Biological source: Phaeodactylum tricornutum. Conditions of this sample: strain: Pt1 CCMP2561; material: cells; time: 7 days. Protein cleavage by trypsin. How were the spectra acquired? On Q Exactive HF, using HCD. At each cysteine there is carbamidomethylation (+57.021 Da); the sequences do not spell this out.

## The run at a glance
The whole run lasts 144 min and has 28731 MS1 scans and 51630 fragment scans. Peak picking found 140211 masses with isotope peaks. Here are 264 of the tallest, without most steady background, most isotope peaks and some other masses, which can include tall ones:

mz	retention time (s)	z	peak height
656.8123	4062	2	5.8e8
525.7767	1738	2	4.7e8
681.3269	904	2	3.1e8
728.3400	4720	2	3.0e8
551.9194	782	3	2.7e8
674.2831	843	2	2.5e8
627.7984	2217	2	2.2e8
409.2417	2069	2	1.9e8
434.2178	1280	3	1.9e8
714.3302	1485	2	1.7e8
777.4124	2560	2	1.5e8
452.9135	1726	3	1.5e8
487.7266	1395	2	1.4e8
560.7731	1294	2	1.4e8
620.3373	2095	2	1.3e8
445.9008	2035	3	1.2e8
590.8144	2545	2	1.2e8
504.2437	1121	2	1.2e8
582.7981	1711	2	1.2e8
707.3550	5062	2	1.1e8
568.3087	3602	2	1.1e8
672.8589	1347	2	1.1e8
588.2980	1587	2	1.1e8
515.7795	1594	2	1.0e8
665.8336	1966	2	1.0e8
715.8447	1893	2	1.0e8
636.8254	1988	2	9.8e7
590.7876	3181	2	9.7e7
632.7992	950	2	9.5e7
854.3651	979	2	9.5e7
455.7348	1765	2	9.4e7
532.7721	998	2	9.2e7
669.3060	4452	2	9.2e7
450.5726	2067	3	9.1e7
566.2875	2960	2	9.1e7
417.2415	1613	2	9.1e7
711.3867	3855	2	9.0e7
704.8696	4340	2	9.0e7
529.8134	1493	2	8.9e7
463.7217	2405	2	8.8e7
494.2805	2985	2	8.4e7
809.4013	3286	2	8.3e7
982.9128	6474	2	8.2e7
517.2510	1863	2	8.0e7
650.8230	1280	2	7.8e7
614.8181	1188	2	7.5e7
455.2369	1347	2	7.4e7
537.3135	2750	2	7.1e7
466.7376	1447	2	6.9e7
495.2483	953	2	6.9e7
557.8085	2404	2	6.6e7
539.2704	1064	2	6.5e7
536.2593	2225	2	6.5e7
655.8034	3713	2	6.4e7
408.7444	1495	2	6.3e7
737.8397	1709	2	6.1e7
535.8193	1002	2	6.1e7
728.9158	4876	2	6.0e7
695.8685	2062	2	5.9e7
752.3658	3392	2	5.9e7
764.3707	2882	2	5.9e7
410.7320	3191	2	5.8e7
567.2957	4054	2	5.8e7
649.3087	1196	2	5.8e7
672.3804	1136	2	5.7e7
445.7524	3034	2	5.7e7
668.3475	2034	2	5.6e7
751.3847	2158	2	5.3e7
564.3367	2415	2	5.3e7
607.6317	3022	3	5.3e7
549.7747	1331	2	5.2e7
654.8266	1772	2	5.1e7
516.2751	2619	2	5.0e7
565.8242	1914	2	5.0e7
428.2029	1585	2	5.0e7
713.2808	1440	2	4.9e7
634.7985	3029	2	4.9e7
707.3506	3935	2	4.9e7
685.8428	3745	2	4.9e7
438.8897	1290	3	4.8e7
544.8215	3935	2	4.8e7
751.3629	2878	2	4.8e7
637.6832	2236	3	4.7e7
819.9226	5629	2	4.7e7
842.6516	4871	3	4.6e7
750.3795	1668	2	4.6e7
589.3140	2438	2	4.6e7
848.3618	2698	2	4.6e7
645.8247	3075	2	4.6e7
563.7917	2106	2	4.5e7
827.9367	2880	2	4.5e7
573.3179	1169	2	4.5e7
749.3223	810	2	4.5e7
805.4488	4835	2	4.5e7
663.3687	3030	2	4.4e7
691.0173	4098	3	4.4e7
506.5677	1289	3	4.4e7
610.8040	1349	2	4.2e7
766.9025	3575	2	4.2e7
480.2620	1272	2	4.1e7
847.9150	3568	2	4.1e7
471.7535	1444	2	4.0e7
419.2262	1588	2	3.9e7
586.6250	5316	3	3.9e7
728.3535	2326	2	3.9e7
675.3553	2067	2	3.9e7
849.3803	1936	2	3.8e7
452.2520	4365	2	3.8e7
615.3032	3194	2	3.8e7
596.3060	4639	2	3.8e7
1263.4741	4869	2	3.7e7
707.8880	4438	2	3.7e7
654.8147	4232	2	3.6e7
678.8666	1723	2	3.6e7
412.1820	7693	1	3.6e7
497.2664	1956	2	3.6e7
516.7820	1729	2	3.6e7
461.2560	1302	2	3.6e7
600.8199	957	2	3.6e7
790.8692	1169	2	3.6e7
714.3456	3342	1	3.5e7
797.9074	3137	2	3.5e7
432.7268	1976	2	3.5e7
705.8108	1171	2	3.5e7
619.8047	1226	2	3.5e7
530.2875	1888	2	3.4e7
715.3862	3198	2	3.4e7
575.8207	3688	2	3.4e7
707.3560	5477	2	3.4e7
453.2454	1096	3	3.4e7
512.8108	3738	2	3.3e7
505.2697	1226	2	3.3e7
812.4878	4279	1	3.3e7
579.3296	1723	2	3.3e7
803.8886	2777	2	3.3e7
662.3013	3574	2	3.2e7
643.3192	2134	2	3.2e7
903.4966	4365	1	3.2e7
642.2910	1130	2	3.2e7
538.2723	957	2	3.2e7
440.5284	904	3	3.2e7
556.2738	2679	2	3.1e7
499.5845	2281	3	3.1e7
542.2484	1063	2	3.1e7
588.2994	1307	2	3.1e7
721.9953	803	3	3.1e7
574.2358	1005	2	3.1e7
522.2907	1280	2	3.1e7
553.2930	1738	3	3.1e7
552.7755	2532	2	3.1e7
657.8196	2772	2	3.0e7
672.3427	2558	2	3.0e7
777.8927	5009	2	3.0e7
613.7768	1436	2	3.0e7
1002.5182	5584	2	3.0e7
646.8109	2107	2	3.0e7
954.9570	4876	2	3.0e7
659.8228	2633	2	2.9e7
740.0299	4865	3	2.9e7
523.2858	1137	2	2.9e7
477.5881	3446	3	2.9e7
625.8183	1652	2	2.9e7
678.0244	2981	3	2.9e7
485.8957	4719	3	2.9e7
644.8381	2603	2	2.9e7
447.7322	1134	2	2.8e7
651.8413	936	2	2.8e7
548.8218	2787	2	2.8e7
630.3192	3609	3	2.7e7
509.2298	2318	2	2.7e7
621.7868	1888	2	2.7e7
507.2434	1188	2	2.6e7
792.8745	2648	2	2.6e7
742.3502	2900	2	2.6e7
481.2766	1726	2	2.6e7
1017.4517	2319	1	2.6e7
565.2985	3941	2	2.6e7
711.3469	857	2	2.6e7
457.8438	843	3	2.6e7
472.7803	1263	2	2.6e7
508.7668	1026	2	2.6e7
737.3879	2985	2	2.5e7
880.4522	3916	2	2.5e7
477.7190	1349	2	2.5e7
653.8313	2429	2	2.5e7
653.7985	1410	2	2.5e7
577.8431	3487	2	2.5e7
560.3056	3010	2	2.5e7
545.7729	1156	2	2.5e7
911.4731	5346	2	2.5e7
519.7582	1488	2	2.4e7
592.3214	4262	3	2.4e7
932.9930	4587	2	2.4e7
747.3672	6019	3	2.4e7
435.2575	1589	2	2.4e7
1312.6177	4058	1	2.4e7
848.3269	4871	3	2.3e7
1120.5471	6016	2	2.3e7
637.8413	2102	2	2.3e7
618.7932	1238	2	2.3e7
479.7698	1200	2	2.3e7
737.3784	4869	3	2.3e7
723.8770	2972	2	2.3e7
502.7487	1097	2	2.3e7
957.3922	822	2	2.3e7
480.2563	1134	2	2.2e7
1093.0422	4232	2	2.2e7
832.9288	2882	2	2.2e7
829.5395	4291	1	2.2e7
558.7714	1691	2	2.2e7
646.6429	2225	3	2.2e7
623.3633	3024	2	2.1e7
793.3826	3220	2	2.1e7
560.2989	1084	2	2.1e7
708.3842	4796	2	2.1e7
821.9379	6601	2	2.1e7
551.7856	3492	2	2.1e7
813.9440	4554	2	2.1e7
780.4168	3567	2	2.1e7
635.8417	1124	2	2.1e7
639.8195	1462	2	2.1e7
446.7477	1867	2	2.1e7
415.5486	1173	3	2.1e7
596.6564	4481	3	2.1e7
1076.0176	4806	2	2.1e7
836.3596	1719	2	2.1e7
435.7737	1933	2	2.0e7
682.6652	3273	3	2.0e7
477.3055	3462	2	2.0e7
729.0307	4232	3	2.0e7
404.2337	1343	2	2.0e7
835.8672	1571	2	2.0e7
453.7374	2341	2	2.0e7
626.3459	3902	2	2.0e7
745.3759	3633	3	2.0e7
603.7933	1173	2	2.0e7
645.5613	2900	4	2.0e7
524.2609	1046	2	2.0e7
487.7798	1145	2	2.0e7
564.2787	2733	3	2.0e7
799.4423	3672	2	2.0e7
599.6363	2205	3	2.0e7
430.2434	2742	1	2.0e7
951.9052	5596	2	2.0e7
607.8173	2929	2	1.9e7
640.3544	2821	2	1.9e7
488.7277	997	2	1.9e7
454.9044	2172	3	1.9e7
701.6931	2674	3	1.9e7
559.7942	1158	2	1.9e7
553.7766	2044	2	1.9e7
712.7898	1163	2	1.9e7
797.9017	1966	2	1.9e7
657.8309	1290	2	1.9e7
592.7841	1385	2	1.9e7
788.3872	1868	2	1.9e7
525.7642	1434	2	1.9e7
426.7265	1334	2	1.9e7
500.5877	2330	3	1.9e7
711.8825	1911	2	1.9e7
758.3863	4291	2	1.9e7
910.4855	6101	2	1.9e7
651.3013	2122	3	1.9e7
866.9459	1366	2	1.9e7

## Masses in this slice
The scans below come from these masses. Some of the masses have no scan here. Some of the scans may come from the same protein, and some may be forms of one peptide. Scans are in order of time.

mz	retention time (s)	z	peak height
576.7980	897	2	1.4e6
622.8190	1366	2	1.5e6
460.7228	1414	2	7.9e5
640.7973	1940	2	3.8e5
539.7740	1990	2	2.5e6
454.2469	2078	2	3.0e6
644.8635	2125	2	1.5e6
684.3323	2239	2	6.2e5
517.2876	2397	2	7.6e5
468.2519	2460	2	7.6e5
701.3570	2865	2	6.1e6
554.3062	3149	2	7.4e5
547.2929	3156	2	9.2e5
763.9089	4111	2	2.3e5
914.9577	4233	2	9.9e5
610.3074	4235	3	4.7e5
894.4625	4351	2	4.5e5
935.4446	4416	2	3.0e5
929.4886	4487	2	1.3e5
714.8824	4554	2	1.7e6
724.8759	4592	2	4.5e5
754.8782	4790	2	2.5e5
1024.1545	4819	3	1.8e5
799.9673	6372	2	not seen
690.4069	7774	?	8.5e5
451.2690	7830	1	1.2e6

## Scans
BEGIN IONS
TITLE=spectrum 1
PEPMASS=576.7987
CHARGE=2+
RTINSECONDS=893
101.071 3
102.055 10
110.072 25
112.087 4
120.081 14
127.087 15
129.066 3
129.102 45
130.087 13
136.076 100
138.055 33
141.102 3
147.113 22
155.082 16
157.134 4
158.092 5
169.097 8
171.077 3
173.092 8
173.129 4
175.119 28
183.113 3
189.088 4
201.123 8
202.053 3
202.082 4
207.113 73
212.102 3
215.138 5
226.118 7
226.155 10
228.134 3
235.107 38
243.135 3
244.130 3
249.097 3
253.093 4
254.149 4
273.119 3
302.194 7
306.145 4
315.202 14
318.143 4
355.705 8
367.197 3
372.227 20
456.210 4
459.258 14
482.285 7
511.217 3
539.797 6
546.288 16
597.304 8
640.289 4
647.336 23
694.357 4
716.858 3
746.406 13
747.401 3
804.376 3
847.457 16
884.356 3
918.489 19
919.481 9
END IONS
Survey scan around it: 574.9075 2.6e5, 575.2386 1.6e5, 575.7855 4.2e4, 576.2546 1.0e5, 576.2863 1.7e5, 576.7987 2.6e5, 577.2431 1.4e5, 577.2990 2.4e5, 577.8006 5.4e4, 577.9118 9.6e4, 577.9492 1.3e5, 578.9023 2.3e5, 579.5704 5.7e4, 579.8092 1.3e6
Possible peptides: {"AYATVTSSGPAK": "99%"}
Explained peaks: 136.076: imm. Y; 207.113: a2; 129.102: y1-H2O; 235.107: b2; 647.336: y7; 147.113: y1; 372.227: y4; 918.489: y10; 847.457: y9; 546.288: y6; 155.082: int GP; 127.087: int GP-CO; 315.202: y3; 459.258: y5; 130.087: y1-NH3; 746.406: y8; 169.097: int PA; 201.123: y2-NH3; 173.092: int AT; 226.118: int GPA; 306.145: b3; 189.088: int TS; 141.102: int PA-CO; 171.077: int TS-H2O

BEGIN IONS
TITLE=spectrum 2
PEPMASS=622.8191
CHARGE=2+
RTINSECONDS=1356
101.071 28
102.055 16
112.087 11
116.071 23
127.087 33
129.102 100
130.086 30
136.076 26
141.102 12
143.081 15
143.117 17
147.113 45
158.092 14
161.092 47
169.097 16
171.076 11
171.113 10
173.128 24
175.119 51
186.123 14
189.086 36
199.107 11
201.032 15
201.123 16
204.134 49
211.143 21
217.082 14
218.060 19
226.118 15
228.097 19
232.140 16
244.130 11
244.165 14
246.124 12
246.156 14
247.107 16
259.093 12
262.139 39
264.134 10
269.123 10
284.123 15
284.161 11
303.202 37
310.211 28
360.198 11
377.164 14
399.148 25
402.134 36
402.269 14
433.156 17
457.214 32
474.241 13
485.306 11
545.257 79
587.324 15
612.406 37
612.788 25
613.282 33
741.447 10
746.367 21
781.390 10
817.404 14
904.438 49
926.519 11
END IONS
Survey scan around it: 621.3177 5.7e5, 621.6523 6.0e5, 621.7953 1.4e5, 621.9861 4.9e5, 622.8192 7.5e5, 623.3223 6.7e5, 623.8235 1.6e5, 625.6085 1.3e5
Possible peptides: {"GCTGQEPLVVGK": "99%"}
Explained peaks: 129.102: y1-H2O; 204.134: y2; 147.113: y1; 303.202: y3; 612.406: y6; 130.086: y1-NH3; 101.071: imm. Q; 218.060: b2; 102.055: imm. E; 402.269: y4; 186.123: y2-H2O; 926.519: y9; 741.447: y7

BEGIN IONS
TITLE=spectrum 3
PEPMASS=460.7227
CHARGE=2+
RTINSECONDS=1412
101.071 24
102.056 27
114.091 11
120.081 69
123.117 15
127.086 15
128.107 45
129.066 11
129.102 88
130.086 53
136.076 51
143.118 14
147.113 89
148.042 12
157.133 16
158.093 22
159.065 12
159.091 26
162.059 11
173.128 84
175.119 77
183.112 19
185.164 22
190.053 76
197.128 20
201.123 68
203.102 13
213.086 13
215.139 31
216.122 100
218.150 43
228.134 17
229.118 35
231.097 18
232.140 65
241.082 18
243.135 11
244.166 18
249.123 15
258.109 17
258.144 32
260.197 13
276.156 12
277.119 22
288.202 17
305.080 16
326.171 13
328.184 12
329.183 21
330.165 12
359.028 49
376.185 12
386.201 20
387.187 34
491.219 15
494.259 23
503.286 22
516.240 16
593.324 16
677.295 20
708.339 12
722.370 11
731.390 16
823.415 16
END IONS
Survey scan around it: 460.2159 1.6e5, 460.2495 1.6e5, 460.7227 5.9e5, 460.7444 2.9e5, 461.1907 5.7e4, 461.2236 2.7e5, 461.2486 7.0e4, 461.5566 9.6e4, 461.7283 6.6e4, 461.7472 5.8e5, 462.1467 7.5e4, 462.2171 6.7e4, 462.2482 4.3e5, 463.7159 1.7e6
Possible peptides: {"(+42.01)-M(+15.99)DIVQEK": "99%"}
Explained peaks: 147.113: y1; 129.102: y1-H2O; 190.053: b1; 130.086: y1-NH3; 387.187: y3-NH3; 258.144: y2-H2O; 102.056: imm. E; 101.071: imm. Q; 503.286: y4; 386.201: y3-H2O; 241.082: b2-CH4SO; 305.080: b2; 731.390: y6; 276.156: y2; 328.184: int DIV; 162.059: a1

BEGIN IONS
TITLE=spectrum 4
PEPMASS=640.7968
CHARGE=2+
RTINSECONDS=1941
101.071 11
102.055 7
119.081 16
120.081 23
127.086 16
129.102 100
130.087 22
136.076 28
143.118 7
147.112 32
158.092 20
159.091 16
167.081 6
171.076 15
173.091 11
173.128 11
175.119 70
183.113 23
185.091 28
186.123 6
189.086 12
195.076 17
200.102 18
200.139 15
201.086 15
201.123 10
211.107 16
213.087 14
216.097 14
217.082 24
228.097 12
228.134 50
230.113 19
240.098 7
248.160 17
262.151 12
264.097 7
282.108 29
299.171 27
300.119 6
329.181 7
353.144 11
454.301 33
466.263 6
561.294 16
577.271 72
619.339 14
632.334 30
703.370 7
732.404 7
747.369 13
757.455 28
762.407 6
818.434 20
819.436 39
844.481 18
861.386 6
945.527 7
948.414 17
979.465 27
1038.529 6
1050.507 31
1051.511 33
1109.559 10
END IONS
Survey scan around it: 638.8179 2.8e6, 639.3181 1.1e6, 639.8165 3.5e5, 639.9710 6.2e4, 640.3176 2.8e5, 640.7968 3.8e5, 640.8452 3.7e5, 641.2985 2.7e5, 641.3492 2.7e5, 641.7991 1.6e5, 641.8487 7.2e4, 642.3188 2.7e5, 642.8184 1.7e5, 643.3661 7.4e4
Possible peptides: {"DPSAYWSQQAK": "99%"}
Explained peaks: 129.102: y1-H2O; 1051.511: y9-H2O isotope; 147.112: y1; 1050.507: y9-H2O; 282.108: b3-H2O; 185.091: a2; 136.076: imm. Y; 130.087: y1-NH3; 195.076: b2-H2O; 561.294: y5; 159.091: imm. W; 200.139: y2-H2O; 213.087: b2; 747.369: y6; 101.071: imm. Q; 353.144: b4-H2O; 201.123: y2-NH3; 329.181: y3-NH3; 300.119: b3

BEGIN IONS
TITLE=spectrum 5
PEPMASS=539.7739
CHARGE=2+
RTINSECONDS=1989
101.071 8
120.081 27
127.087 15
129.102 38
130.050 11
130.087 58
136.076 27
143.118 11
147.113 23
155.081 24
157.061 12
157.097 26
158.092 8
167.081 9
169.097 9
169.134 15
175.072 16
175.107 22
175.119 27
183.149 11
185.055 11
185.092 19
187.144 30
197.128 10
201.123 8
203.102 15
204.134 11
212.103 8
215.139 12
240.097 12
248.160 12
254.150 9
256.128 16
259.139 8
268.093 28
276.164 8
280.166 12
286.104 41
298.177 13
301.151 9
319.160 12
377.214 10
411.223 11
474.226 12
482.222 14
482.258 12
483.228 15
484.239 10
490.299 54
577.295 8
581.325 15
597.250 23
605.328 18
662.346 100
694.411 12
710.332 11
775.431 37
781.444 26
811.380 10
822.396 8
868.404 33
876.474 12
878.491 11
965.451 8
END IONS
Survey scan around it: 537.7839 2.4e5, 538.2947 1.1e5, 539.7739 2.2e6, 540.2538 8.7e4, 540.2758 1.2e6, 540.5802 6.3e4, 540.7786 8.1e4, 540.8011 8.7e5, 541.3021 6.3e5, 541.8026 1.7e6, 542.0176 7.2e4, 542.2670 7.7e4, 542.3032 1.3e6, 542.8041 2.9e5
Possible peptides: {"DSTLGDLTTR": "99%"}
Explained peaks: 662.346: y6; 490.299: y4; 286.104: b3-H2O; 775.431: y7; 175.119: y1; 605.328: y5; 175.072: a2; 474.226: b5; 876.474: y8; 482.258: y9 2+; 185.055: b2-H2O; 377.214: y3; 158.092: y1-NH3; 276.164: y2; 259.139: y2-NH3

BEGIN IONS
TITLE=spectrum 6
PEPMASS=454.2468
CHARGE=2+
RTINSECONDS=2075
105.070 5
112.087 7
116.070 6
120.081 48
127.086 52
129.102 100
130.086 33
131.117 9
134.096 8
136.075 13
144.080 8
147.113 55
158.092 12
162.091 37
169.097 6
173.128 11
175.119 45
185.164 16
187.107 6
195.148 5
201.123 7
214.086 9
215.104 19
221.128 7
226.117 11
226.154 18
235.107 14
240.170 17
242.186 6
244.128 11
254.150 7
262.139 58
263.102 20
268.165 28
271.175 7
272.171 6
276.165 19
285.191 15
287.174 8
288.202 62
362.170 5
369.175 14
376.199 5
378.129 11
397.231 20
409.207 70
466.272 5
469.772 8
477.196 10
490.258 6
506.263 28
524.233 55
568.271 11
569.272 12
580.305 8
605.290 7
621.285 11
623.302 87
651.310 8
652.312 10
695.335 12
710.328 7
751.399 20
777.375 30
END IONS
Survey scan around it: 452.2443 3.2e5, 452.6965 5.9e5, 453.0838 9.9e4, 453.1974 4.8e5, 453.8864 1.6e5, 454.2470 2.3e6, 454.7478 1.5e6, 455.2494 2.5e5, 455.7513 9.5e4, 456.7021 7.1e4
Possible peptides: {"VLDIYER": "65%", "another sequence or form": "35%"}
Explained peaks: 175.119: y1; 185.164: a2; 136.075: imm. Y; 695.335: y5; 158.092: y1-NH3; 580.305: y4; 112.087: imm. R-NH3; 195.148: b2-H2O

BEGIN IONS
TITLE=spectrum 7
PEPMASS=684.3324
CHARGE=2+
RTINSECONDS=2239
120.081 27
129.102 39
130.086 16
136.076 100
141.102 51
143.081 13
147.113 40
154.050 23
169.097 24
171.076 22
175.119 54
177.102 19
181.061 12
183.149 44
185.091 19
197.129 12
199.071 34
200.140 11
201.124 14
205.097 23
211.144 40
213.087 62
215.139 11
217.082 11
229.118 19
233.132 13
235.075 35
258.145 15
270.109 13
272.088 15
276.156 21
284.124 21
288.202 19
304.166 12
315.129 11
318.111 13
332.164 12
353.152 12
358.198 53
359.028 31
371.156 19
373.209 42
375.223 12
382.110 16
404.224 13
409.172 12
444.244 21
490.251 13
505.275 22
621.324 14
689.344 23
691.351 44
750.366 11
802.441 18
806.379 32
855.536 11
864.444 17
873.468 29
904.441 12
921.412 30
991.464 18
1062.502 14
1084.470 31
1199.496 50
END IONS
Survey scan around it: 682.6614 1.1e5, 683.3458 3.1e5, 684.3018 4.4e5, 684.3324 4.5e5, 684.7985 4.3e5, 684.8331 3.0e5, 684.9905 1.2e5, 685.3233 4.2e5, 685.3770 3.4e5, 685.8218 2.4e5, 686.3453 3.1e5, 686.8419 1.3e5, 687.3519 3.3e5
Possible peptides: {"SM(+15.99)M(+15.99)LALAQDVEK": "99%"}
Explained peaks: 358.198: y3-NH3; 147.113: y1; 129.102: y1-H2O; 235.075: b2; 873.468: y8; 689.344: y6; 171.076: b2-CH4SO; 276.156: y2; 382.110: b3; 130.086: y1-NH3; 258.145: y2-H2O; 318.111: b3-CH4SO; 490.251: y4; 375.223: y3
Likely also present: APDYDDWTTQR (2+), giving 169.097: b2; 175.119: y1; 284.124: b3; 404.224: y3; 505.275: y4; 691.351: y5; 806.379: y6; 921.412: y7; 1084.470: y8; 1199.496: y9

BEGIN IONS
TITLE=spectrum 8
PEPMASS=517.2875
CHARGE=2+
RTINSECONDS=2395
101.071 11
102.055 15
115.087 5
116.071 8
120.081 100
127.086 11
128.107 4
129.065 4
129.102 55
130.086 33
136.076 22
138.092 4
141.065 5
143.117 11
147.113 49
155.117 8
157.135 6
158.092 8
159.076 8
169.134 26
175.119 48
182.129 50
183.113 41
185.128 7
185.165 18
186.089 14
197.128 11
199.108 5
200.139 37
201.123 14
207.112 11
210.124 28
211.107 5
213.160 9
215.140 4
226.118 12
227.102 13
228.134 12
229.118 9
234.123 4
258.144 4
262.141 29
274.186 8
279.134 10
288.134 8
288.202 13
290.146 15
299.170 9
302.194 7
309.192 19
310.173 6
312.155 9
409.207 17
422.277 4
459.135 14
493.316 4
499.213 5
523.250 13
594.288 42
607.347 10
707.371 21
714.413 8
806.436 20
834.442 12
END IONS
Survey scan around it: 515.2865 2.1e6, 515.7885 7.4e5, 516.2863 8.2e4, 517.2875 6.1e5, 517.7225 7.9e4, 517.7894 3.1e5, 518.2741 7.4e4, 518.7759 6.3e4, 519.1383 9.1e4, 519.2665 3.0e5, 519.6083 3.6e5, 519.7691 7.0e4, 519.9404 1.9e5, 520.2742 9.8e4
Possible peptides: {"QVVIANFDK": "99%"}
Explained peaks: 120.081: imm. F; 129.102: y1-H2O; 147.113: y1; 594.288: y5; 200.139: a2; 130.086: y1-NH3; 262.141: y2; 210.124: b2-H2O; 707.371: y6; 806.436: y7; 309.192: b3-H2O; 185.165: int VI-CO; 409.207: y3; 186.089: int AN; 523.250: y4; 228.134: b2; 101.071: a1; 299.170: int IAN; 213.160: int VI; 158.092: int AN-CO; 185.128: int IA; 157.135: int IA-CO; 310.173: b3-NH3; 211.107: b2-NH3; 422.277: b4-H2O; 493.316: b5-H2O

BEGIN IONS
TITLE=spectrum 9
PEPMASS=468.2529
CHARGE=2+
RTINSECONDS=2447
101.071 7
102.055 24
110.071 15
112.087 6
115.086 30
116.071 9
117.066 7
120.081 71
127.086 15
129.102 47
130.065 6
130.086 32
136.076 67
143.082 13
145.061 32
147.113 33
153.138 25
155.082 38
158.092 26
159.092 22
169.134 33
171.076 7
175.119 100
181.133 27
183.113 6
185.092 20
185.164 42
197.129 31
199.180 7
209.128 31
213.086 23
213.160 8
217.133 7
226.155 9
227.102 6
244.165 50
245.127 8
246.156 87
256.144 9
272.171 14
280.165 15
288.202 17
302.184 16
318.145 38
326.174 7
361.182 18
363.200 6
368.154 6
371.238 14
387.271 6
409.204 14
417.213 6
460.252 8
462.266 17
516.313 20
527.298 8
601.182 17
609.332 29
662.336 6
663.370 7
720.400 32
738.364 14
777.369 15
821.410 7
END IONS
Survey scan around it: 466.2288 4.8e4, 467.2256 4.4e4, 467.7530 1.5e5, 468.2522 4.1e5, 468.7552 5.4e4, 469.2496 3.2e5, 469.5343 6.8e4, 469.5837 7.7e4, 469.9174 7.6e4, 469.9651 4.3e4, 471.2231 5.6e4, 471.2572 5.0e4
Possible peptides: {"SGAGFELVR": "99%"}
Explained peaks: 175.119: y1; 120.081: imm. F; 145.061: b2; 720.400: y6; 158.092: y1-NH3; 102.055: imm. E; 516.313: y4; 663.370: y5; 117.066: a2; 112.087: imm. R-NH3; 387.271: y3

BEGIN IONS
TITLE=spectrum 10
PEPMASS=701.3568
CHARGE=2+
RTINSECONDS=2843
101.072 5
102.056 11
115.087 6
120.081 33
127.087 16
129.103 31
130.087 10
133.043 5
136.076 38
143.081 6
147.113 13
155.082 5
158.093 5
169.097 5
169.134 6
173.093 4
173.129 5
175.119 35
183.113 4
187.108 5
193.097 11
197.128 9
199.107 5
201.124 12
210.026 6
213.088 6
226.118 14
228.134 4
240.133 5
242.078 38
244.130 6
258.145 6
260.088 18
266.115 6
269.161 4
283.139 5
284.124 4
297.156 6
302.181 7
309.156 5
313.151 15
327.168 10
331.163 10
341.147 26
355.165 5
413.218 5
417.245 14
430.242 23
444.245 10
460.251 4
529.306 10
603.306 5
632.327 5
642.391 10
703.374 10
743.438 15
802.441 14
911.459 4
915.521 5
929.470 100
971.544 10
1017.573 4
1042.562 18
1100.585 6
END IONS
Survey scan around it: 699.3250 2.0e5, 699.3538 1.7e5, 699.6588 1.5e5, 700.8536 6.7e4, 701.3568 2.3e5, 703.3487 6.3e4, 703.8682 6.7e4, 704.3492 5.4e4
Possible peptides: not identified

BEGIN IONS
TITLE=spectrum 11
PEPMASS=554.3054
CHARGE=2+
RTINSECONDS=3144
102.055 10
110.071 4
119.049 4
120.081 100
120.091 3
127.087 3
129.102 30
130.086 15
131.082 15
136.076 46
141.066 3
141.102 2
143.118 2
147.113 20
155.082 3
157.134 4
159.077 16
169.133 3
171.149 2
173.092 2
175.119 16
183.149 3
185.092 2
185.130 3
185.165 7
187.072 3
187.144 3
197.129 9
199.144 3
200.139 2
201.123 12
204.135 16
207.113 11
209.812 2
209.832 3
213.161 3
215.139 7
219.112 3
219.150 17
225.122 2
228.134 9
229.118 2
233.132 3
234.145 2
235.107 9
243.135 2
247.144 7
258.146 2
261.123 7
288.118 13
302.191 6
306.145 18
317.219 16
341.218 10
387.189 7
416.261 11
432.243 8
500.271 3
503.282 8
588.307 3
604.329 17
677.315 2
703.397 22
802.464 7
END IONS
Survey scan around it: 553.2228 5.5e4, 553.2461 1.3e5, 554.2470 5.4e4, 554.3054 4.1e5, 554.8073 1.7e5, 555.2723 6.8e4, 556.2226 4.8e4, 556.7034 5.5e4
Possible peptides: {"SAFVVTADLGK": "99%"}
Explained peaks: 120.081: imm. F; 129.102: y1-H2O; 703.397: y7; 147.113: y1; 306.145: b3; 219.150: int FV-CO; 604.329: y6; 317.219: y3; 159.077: b2; 204.135: y2; 130.086: y1-NH3; 131.082: a2; 288.118: int TAD; 201.123: int VT; 432.243: y4; 503.282: y5; 387.189: int VTAD; 802.464: y8; 247.144: int FV; 219.112: int AF; 155.082: int TA-H2O; 199.144: int VV; 187.072: int AD; 141.066: b2-H2O; 229.118: int DL; 173.092: int TA; 171.149: int VV-CO

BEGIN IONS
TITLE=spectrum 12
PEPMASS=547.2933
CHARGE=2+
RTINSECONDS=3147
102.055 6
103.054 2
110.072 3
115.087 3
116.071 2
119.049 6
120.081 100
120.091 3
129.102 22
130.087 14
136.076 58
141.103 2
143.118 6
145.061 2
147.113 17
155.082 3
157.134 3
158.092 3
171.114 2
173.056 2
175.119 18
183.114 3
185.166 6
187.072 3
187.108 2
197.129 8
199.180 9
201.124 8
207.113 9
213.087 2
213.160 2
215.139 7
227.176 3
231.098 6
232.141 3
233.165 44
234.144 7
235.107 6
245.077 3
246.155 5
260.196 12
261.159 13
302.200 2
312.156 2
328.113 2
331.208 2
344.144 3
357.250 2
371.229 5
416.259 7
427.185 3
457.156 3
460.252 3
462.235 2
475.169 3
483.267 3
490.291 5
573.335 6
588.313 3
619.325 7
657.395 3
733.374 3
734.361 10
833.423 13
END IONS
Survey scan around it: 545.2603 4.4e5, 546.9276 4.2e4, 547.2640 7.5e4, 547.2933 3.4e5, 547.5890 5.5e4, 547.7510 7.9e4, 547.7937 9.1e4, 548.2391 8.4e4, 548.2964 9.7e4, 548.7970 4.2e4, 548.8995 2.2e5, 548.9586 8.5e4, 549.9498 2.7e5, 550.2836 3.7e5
Possible peptides: {"FLVDETELK": "99%"}
Explained peaks: 120.081: imm. F; 233.165: a2; 129.102: y1-H2O; 147.113: y1; 130.087: y1-NH3; 261.159: b2; 833.423: y7; 260.196: y2; 734.361: y6; 619.325: y5; 231.098: int ET; 102.055: imm. E; 185.166: int LV-CO; 371.229: y3-H2O; 490.291: y4; 245.077: int DE; 475.169: int DETE; 344.144: int VDE; 213.160: int LV; 213.087: int ET-H2O

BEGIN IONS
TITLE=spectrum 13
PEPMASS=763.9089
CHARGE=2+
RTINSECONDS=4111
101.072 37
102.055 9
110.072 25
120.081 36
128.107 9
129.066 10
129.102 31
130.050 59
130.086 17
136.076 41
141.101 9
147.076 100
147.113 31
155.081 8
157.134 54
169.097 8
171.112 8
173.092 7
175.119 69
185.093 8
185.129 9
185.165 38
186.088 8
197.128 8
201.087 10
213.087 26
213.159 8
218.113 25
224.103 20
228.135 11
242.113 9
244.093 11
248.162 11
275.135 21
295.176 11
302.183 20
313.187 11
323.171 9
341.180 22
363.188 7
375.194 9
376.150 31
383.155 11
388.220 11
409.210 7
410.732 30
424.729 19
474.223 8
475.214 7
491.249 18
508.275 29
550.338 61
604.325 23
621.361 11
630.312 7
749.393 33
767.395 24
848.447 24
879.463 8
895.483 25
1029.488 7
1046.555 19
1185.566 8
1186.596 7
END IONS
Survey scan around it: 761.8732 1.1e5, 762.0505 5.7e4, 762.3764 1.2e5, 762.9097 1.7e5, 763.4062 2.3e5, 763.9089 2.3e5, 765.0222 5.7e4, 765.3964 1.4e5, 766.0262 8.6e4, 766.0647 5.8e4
Possible peptides: {"LVQGVDFYLQDTK via the M+1 peak": "90%"}
Explained peaks: 136.076: imm. Y; 185.165: a2; 101.072: imm. Q; 120.081: imm. F; 749.393: y6-H2O; 147.113: y1; 129.102: y1-H2O; 767.395: y6; 604.325: y5; 491.249: y4; 130.086: y1-NH3; 248.162: y2; 375.194: y6-H2O 2+; 213.159: b2; 474.223: y4-NH3; 1185.566: y10; 363.188: y3; 1029.488: y8

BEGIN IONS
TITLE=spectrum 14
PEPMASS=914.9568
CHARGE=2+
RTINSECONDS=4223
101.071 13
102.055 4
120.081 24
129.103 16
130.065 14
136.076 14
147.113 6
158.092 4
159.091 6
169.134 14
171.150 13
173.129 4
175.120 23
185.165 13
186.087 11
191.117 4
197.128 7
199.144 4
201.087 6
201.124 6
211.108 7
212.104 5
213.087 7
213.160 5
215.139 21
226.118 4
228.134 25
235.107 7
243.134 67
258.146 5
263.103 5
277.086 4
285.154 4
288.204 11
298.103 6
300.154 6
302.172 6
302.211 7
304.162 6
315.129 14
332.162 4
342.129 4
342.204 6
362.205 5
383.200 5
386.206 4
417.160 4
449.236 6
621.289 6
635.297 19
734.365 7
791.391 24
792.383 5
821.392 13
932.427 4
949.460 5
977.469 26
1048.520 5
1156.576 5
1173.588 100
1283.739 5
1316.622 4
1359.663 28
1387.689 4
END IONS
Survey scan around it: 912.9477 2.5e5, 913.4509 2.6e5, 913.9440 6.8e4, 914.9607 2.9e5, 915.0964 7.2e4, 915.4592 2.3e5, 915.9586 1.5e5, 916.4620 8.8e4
Possible peptides: {"LEVQGEPVWGLSTEER": "99%"}
Explained peaks: 1173.588: y10; 243.134: b2; 1359.663: y12; 977.469: y8; 228.134: int VQ; 791.391: y7; 175.120: y1; 215.139: a2; 315.129: int QGE; 169.134: int PV-CO; 101.071: imm. Q; 186.087: int QG; 197.128: int PV; 734.365: y6; 304.162: y2; 302.172: int LST; 201.124: int LS; 159.091: imm. W; 621.289: y5; 342.204: b3; 1156.576: y10-NH3; 258.146: int GLS; 102.055: imm. E; 173.129: int LS-CO; 158.092: y1-NH3; 285.154: int VQG

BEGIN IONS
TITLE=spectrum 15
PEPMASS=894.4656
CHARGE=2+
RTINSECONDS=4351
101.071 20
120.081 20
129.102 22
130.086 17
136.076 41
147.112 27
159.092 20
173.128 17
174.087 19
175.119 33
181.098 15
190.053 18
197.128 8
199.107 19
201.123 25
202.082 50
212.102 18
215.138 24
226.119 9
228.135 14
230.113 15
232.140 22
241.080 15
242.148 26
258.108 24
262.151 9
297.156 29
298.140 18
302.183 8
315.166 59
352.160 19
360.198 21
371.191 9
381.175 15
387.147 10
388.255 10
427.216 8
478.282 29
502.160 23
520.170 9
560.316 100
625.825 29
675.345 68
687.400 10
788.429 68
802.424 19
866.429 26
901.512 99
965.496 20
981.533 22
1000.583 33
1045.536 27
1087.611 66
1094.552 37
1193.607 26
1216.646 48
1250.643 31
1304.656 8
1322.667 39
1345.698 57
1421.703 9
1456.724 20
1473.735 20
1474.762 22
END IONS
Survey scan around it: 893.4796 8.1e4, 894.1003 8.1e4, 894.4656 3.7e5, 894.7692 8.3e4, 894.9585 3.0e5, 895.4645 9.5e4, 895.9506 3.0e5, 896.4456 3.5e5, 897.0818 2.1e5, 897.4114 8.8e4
Possible peptides: {"NSLQEESVLIDTVQGR": "90%"}
Explained peaks: 560.316: y5; 901.512: y8; 675.345: y6; 788.429: y7; 1087.611: y10; 315.166: b3; 1345.698: y12; 202.082: b2; 1216.646: y11; 1000.583: y9; 175.119: y1; 297.156: b3-H2O; 242.148: int LQ; 201.123: int SL; 258.108: int QE; 232.140: y2; 360.198: y3; 1473.735: y13; 1456.724: y13-NH3; 101.071: imm. Q; 174.087: a2; 298.140: b3-NH3; 173.128: int SL-CO; 230.113: int QE-CO; 228.135: int VQ; 371.191: int LQE

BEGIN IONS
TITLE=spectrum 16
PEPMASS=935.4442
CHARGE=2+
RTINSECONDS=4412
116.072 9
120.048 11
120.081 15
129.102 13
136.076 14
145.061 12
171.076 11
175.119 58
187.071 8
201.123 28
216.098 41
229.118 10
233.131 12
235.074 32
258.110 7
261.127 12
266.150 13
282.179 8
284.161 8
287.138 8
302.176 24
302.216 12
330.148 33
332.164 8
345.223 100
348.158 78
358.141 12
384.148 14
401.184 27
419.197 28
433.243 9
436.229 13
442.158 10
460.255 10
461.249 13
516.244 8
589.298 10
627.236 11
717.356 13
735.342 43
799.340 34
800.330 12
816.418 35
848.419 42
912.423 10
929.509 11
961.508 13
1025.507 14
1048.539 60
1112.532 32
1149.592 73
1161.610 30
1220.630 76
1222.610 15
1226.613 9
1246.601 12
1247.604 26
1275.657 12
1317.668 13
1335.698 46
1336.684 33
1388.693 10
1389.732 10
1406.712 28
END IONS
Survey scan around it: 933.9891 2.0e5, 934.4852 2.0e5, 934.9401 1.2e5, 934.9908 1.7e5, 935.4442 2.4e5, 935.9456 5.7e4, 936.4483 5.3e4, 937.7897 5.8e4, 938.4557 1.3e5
Possible peptides: {"SGAADQNLSLLSNEFM(+15.99)R via the M+1 peak": "98%"}
Explained peaks: 1048.539: y9-CH4SO; 175.119: y1; 735.342: y6-CH4SO; 848.419: y7-CH4SO; 216.098: b3; 799.340: y6; 1112.532: y9; 120.081: imm. F; 1025.507: y8; 384.148: b5-H2O; 961.508: y8-CH4SO; 145.061: b2; 627.236: b7-NH3; 912.423: y7; 287.138: b4

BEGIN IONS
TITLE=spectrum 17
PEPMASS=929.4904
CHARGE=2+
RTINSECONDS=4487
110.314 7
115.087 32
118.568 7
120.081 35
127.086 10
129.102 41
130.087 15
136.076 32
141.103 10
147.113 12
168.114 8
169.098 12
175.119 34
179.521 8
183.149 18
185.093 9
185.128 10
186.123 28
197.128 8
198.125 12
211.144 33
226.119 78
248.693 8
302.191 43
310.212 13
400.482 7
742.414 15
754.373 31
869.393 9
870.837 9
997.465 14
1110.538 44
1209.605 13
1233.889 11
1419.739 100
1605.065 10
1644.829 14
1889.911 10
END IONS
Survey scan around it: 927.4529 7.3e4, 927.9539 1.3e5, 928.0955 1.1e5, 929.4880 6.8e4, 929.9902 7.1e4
Possible peptides: {"NVPQPLVLQDSLSYER": "99%"}
Explained peaks: 1419.739: y12; 1110.538: y9; 175.119: y1; 136.076: imm. Y; 754.373: y6; 186.123: a2; 997.465: y8; 1644.829: y14; 1209.605: y10; 310.212: int PLV; 869.393: y7

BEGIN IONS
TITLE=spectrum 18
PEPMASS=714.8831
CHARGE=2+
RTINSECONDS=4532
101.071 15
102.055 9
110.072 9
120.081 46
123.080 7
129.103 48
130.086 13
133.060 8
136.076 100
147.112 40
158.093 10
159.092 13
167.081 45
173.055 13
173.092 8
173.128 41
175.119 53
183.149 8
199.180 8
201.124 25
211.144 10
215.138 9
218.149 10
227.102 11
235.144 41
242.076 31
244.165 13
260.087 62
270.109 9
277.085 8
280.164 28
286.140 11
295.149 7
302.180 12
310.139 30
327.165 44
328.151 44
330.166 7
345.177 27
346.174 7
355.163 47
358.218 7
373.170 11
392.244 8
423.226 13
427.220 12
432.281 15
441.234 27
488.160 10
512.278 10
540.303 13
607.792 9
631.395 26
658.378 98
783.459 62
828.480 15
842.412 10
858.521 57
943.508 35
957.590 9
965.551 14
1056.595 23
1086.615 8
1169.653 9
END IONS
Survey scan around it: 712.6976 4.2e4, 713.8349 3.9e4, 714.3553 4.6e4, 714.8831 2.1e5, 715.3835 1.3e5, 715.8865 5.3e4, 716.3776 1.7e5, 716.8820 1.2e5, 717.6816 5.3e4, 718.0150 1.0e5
Possible peptides: {"GDSLIDGIPETLAK": "99%"}
Explained peaks: 658.378: y6; 260.087: b3; 129.103: y1-H2O; 355.163: b4-H2O; 328.151: int PET; 147.112: y1; 943.508: y9; 242.076: b3-H2O; 310.139: int PET-H2O; 441.234: int IPET; 345.177: a4; 201.124: y2-NH3; 1056.595: y10; 432.281: y4; 828.480: y8; 130.086: y1-NH3; 173.055: b2; 286.140: int IDG; 373.170: b4; 218.149: y2; 102.055: imm. E

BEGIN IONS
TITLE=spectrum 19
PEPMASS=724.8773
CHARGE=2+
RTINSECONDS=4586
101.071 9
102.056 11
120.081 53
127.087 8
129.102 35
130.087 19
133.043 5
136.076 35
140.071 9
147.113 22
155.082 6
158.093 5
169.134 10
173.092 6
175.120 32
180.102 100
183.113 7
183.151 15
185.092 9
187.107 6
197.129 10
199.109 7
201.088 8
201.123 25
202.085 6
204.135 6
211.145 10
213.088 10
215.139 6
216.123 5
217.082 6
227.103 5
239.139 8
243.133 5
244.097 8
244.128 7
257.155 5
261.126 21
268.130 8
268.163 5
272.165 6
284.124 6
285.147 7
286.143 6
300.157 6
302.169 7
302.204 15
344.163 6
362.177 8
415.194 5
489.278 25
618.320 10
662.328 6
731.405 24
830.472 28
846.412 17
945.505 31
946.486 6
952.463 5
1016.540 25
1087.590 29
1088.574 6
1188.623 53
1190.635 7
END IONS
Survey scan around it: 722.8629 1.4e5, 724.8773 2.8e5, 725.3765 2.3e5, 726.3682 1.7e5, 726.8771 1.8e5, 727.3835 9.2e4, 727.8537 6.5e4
Possible peptides: {"LM(+15.99)TAADVLESLNR": "99%"}
Explained peaks: 1188.623: y11; 175.120: y1; 945.505: y8; 1087.590: y10; 830.472: y7; 489.278: y4; 1016.540: y9; 731.405: y6; 261.126: b2; 102.056: imm. E; 618.320: y5; 197.129: b2-CH4SO; 362.177: b3; 244.128: int TAA; 344.163: b3-H2O; 158.093: y1-NH3; 415.194: b4-H2O

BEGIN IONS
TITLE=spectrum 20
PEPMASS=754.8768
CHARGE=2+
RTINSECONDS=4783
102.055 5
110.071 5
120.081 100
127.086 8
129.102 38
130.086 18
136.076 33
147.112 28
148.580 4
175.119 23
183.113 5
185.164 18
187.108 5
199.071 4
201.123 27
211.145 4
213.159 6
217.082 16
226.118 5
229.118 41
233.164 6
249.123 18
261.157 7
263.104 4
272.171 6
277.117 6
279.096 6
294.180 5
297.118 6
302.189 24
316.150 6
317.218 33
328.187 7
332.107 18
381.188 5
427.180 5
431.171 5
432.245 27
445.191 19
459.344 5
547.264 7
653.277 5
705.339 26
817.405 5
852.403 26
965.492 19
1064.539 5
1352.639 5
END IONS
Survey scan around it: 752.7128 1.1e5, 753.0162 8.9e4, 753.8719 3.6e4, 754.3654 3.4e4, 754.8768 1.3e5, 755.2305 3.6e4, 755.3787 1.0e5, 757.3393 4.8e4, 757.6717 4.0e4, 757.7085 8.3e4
Possible peptides: {"LDTDVLFGTDN(+0.98)GLK": "99%"}
Explained peaks: 120.081: imm. F; 229.118: b2; 129.102: y1-H2O; 317.218: y3; 147.112: y1; 201.123: a2; 432.245: y4; 852.403: y8; 705.339: y7; 965.492: y9; 445.191: b4; 130.086: y1-NH3; 185.164: int VL-CO; 332.107: int DTD; 217.082: int DT; 328.187: int DVL; 261.157: int LF; 316.150: int TDV; 233.164: int LF-CO; 213.159: int VL; 427.180: b4-H2O; 199.071: int DT-H2O

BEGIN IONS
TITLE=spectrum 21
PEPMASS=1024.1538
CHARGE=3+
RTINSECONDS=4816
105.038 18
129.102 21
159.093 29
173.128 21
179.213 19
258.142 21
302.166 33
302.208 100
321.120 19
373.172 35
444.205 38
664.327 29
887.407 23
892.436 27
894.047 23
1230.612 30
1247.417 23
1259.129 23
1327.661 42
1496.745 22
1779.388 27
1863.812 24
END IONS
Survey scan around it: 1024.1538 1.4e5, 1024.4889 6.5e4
Possible peptides: {"SGLDAIVCASGGWQGDPAPPLEGSKDDIEK via the M+1 peak": "60%", "another sequence or form": "40%"}
Explained peaks: 1327.661: y12; 444.205: b5; 373.172: b4; 1230.612: y11; 664.327: y12 2+; 159.093: imm. W; 258.142: b3; 129.102: y1-H2O

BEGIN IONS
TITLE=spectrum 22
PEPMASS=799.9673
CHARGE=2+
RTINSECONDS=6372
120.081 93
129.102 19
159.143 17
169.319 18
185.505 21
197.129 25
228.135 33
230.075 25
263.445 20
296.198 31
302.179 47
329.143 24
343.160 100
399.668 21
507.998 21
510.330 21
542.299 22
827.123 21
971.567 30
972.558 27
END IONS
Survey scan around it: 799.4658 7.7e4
Possible peptides: {"LNDVLAPVVTLVTDK via the M+2 peak": "60%", "another sequence or form": "40%"}
Explained peaks: 343.160: b3; 228.135: b2; 296.198: int PVV; 971.567: y9; 329.143: int NDV; 510.330: int PVVTL; 129.102: y1-H2O

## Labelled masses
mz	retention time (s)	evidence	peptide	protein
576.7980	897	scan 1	AYATVTSSGPAK	Cyclic nucleotide-binding domain-containing protein (A0A8J9X582)
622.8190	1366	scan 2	GCTGQEPLVVGK	PGP
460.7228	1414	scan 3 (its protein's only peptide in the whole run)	(+42.01)-M(+15.99)DIVQEK	Uncharacterized protein (A0A8J9X5L1) (rests on one peptide)
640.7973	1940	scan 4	DPSAYWSQQAK	Acetyl-coenzyme A synthetase (B7G9F0)
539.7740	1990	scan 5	DSTLGDLTTR	Dihydropteridine reductase (B5Y453)
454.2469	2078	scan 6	VLDIYER (uncertain)	Carbamoyl-phosphate synthase (glutamine-hydrolyzing) (A0A8J9TBH4), if the peptide is right
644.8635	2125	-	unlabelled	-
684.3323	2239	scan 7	SM(+15.99)M(+15.99)LALAQDVEK	Uncharacterized protein (A0A8J9T1R2)
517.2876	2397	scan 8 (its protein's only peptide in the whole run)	QVVIANFDK	Uncharacterized protein (B7FUS7) (rests on one peptide)
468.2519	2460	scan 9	SGAGFELVR	Dihydropteridine reductase (B5Y453)
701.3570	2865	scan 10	unlabelled	-
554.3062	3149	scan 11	SAFVVTADLGK	Acetyl-coenzyme A synthetase (B7G9F0)
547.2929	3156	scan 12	FLVDETELK	SnoaL-like domain-containing protein (A0A8J9SCG6)
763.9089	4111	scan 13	LVQGVDFYLQDTK via the M+1 peak	Dihydropteridine reductase (B5Y453)
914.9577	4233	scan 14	LEVQGEPVWGLSTEER	Uncharacterized protein (A0A8J9T1R2)
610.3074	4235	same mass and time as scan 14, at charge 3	LEVQGEPVWGLSTEER	Uncharacterized protein (A0A8J9T1R2)
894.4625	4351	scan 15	NSLQEESVLIDTVQGR	Cyclic nucleotide-binding domain-containing protein (A0A8J9X582)
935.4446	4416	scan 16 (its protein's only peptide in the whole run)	SGAADQNLSLLSNEFM(+15.99)R via the M+1 peak	Uncharacterized protein (B7FUS7) (rests on one peptide)
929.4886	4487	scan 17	NVPQPLVLQDSLSYER	Carbamoyl-phosphate synthase (glutamine-hydrolyzing) (A0A8J9TBH4)
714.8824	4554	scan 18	GDSLIDGIPETLAK	PGP
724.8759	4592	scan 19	LM(+15.99)TAADVLESLNR	Uncharacterized protein (A0A8J9T1R2)
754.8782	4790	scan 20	LDTDVLFGTDN(+0.98)GLK	PGP
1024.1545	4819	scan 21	SGLDAIVCASGGWQGDPAPPLEGSKDDIEK via the M+1 peak (uncertain)	Dihydropteridine reductase (B5Y453), if the peptide is right
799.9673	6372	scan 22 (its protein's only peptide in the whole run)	LNDVLAPVVTLVTDK via the M+2 peak (uncertain)	Uncharacterized protein (B7FUS7), if the peptide is right (rests on one peptide)
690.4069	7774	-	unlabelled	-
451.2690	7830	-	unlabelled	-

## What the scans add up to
- Scans 1 and 15: 2 peptides of Cyclic nucleotide-binding domain-containing protein (PTTT1_LOCUS29969, A0A8J9X582). These scans cover residues 87-102 and 118-129 of its 189 residues.
- Scans 2, 18 and 20: 3 peptides of 2-phosphoglycolate phosphatase (PGP, B7S3Q2). These scans cover residues 42-55, 220-231 and 258-271 of its 314 residues.
- Scans 4 and 11: 2 peptides of Acetyl-coenzyme A synthetase (PHATRDRAFT_22974, B7G9F0). These scans cover residues 45-55 and 191-201 of its 675 residues.
- Scans 5, 9 and 13: 3 peptides of Dihydropteridine reductase (PHATR_21181, B5Y453). These scans cover residues 101-123 and 315-323 of its 323 residues. Scan 21 may belong here too.
- Scans 7, 14 and 19: 3 peptides of Uncharacterized protein (PTTT1_LOCUS12233, A0A8J9T1R2). These scans cover residues 33-44 and 84-112 of its 125 residues.
- Scans 8 and 16: 2 peptides of Uncharacterized protein (PHATRDRAFT_44643, B7FUS7). These scans cover residues 131-147 and 216-224 of its 249 residues. Scan 22 may belong here too.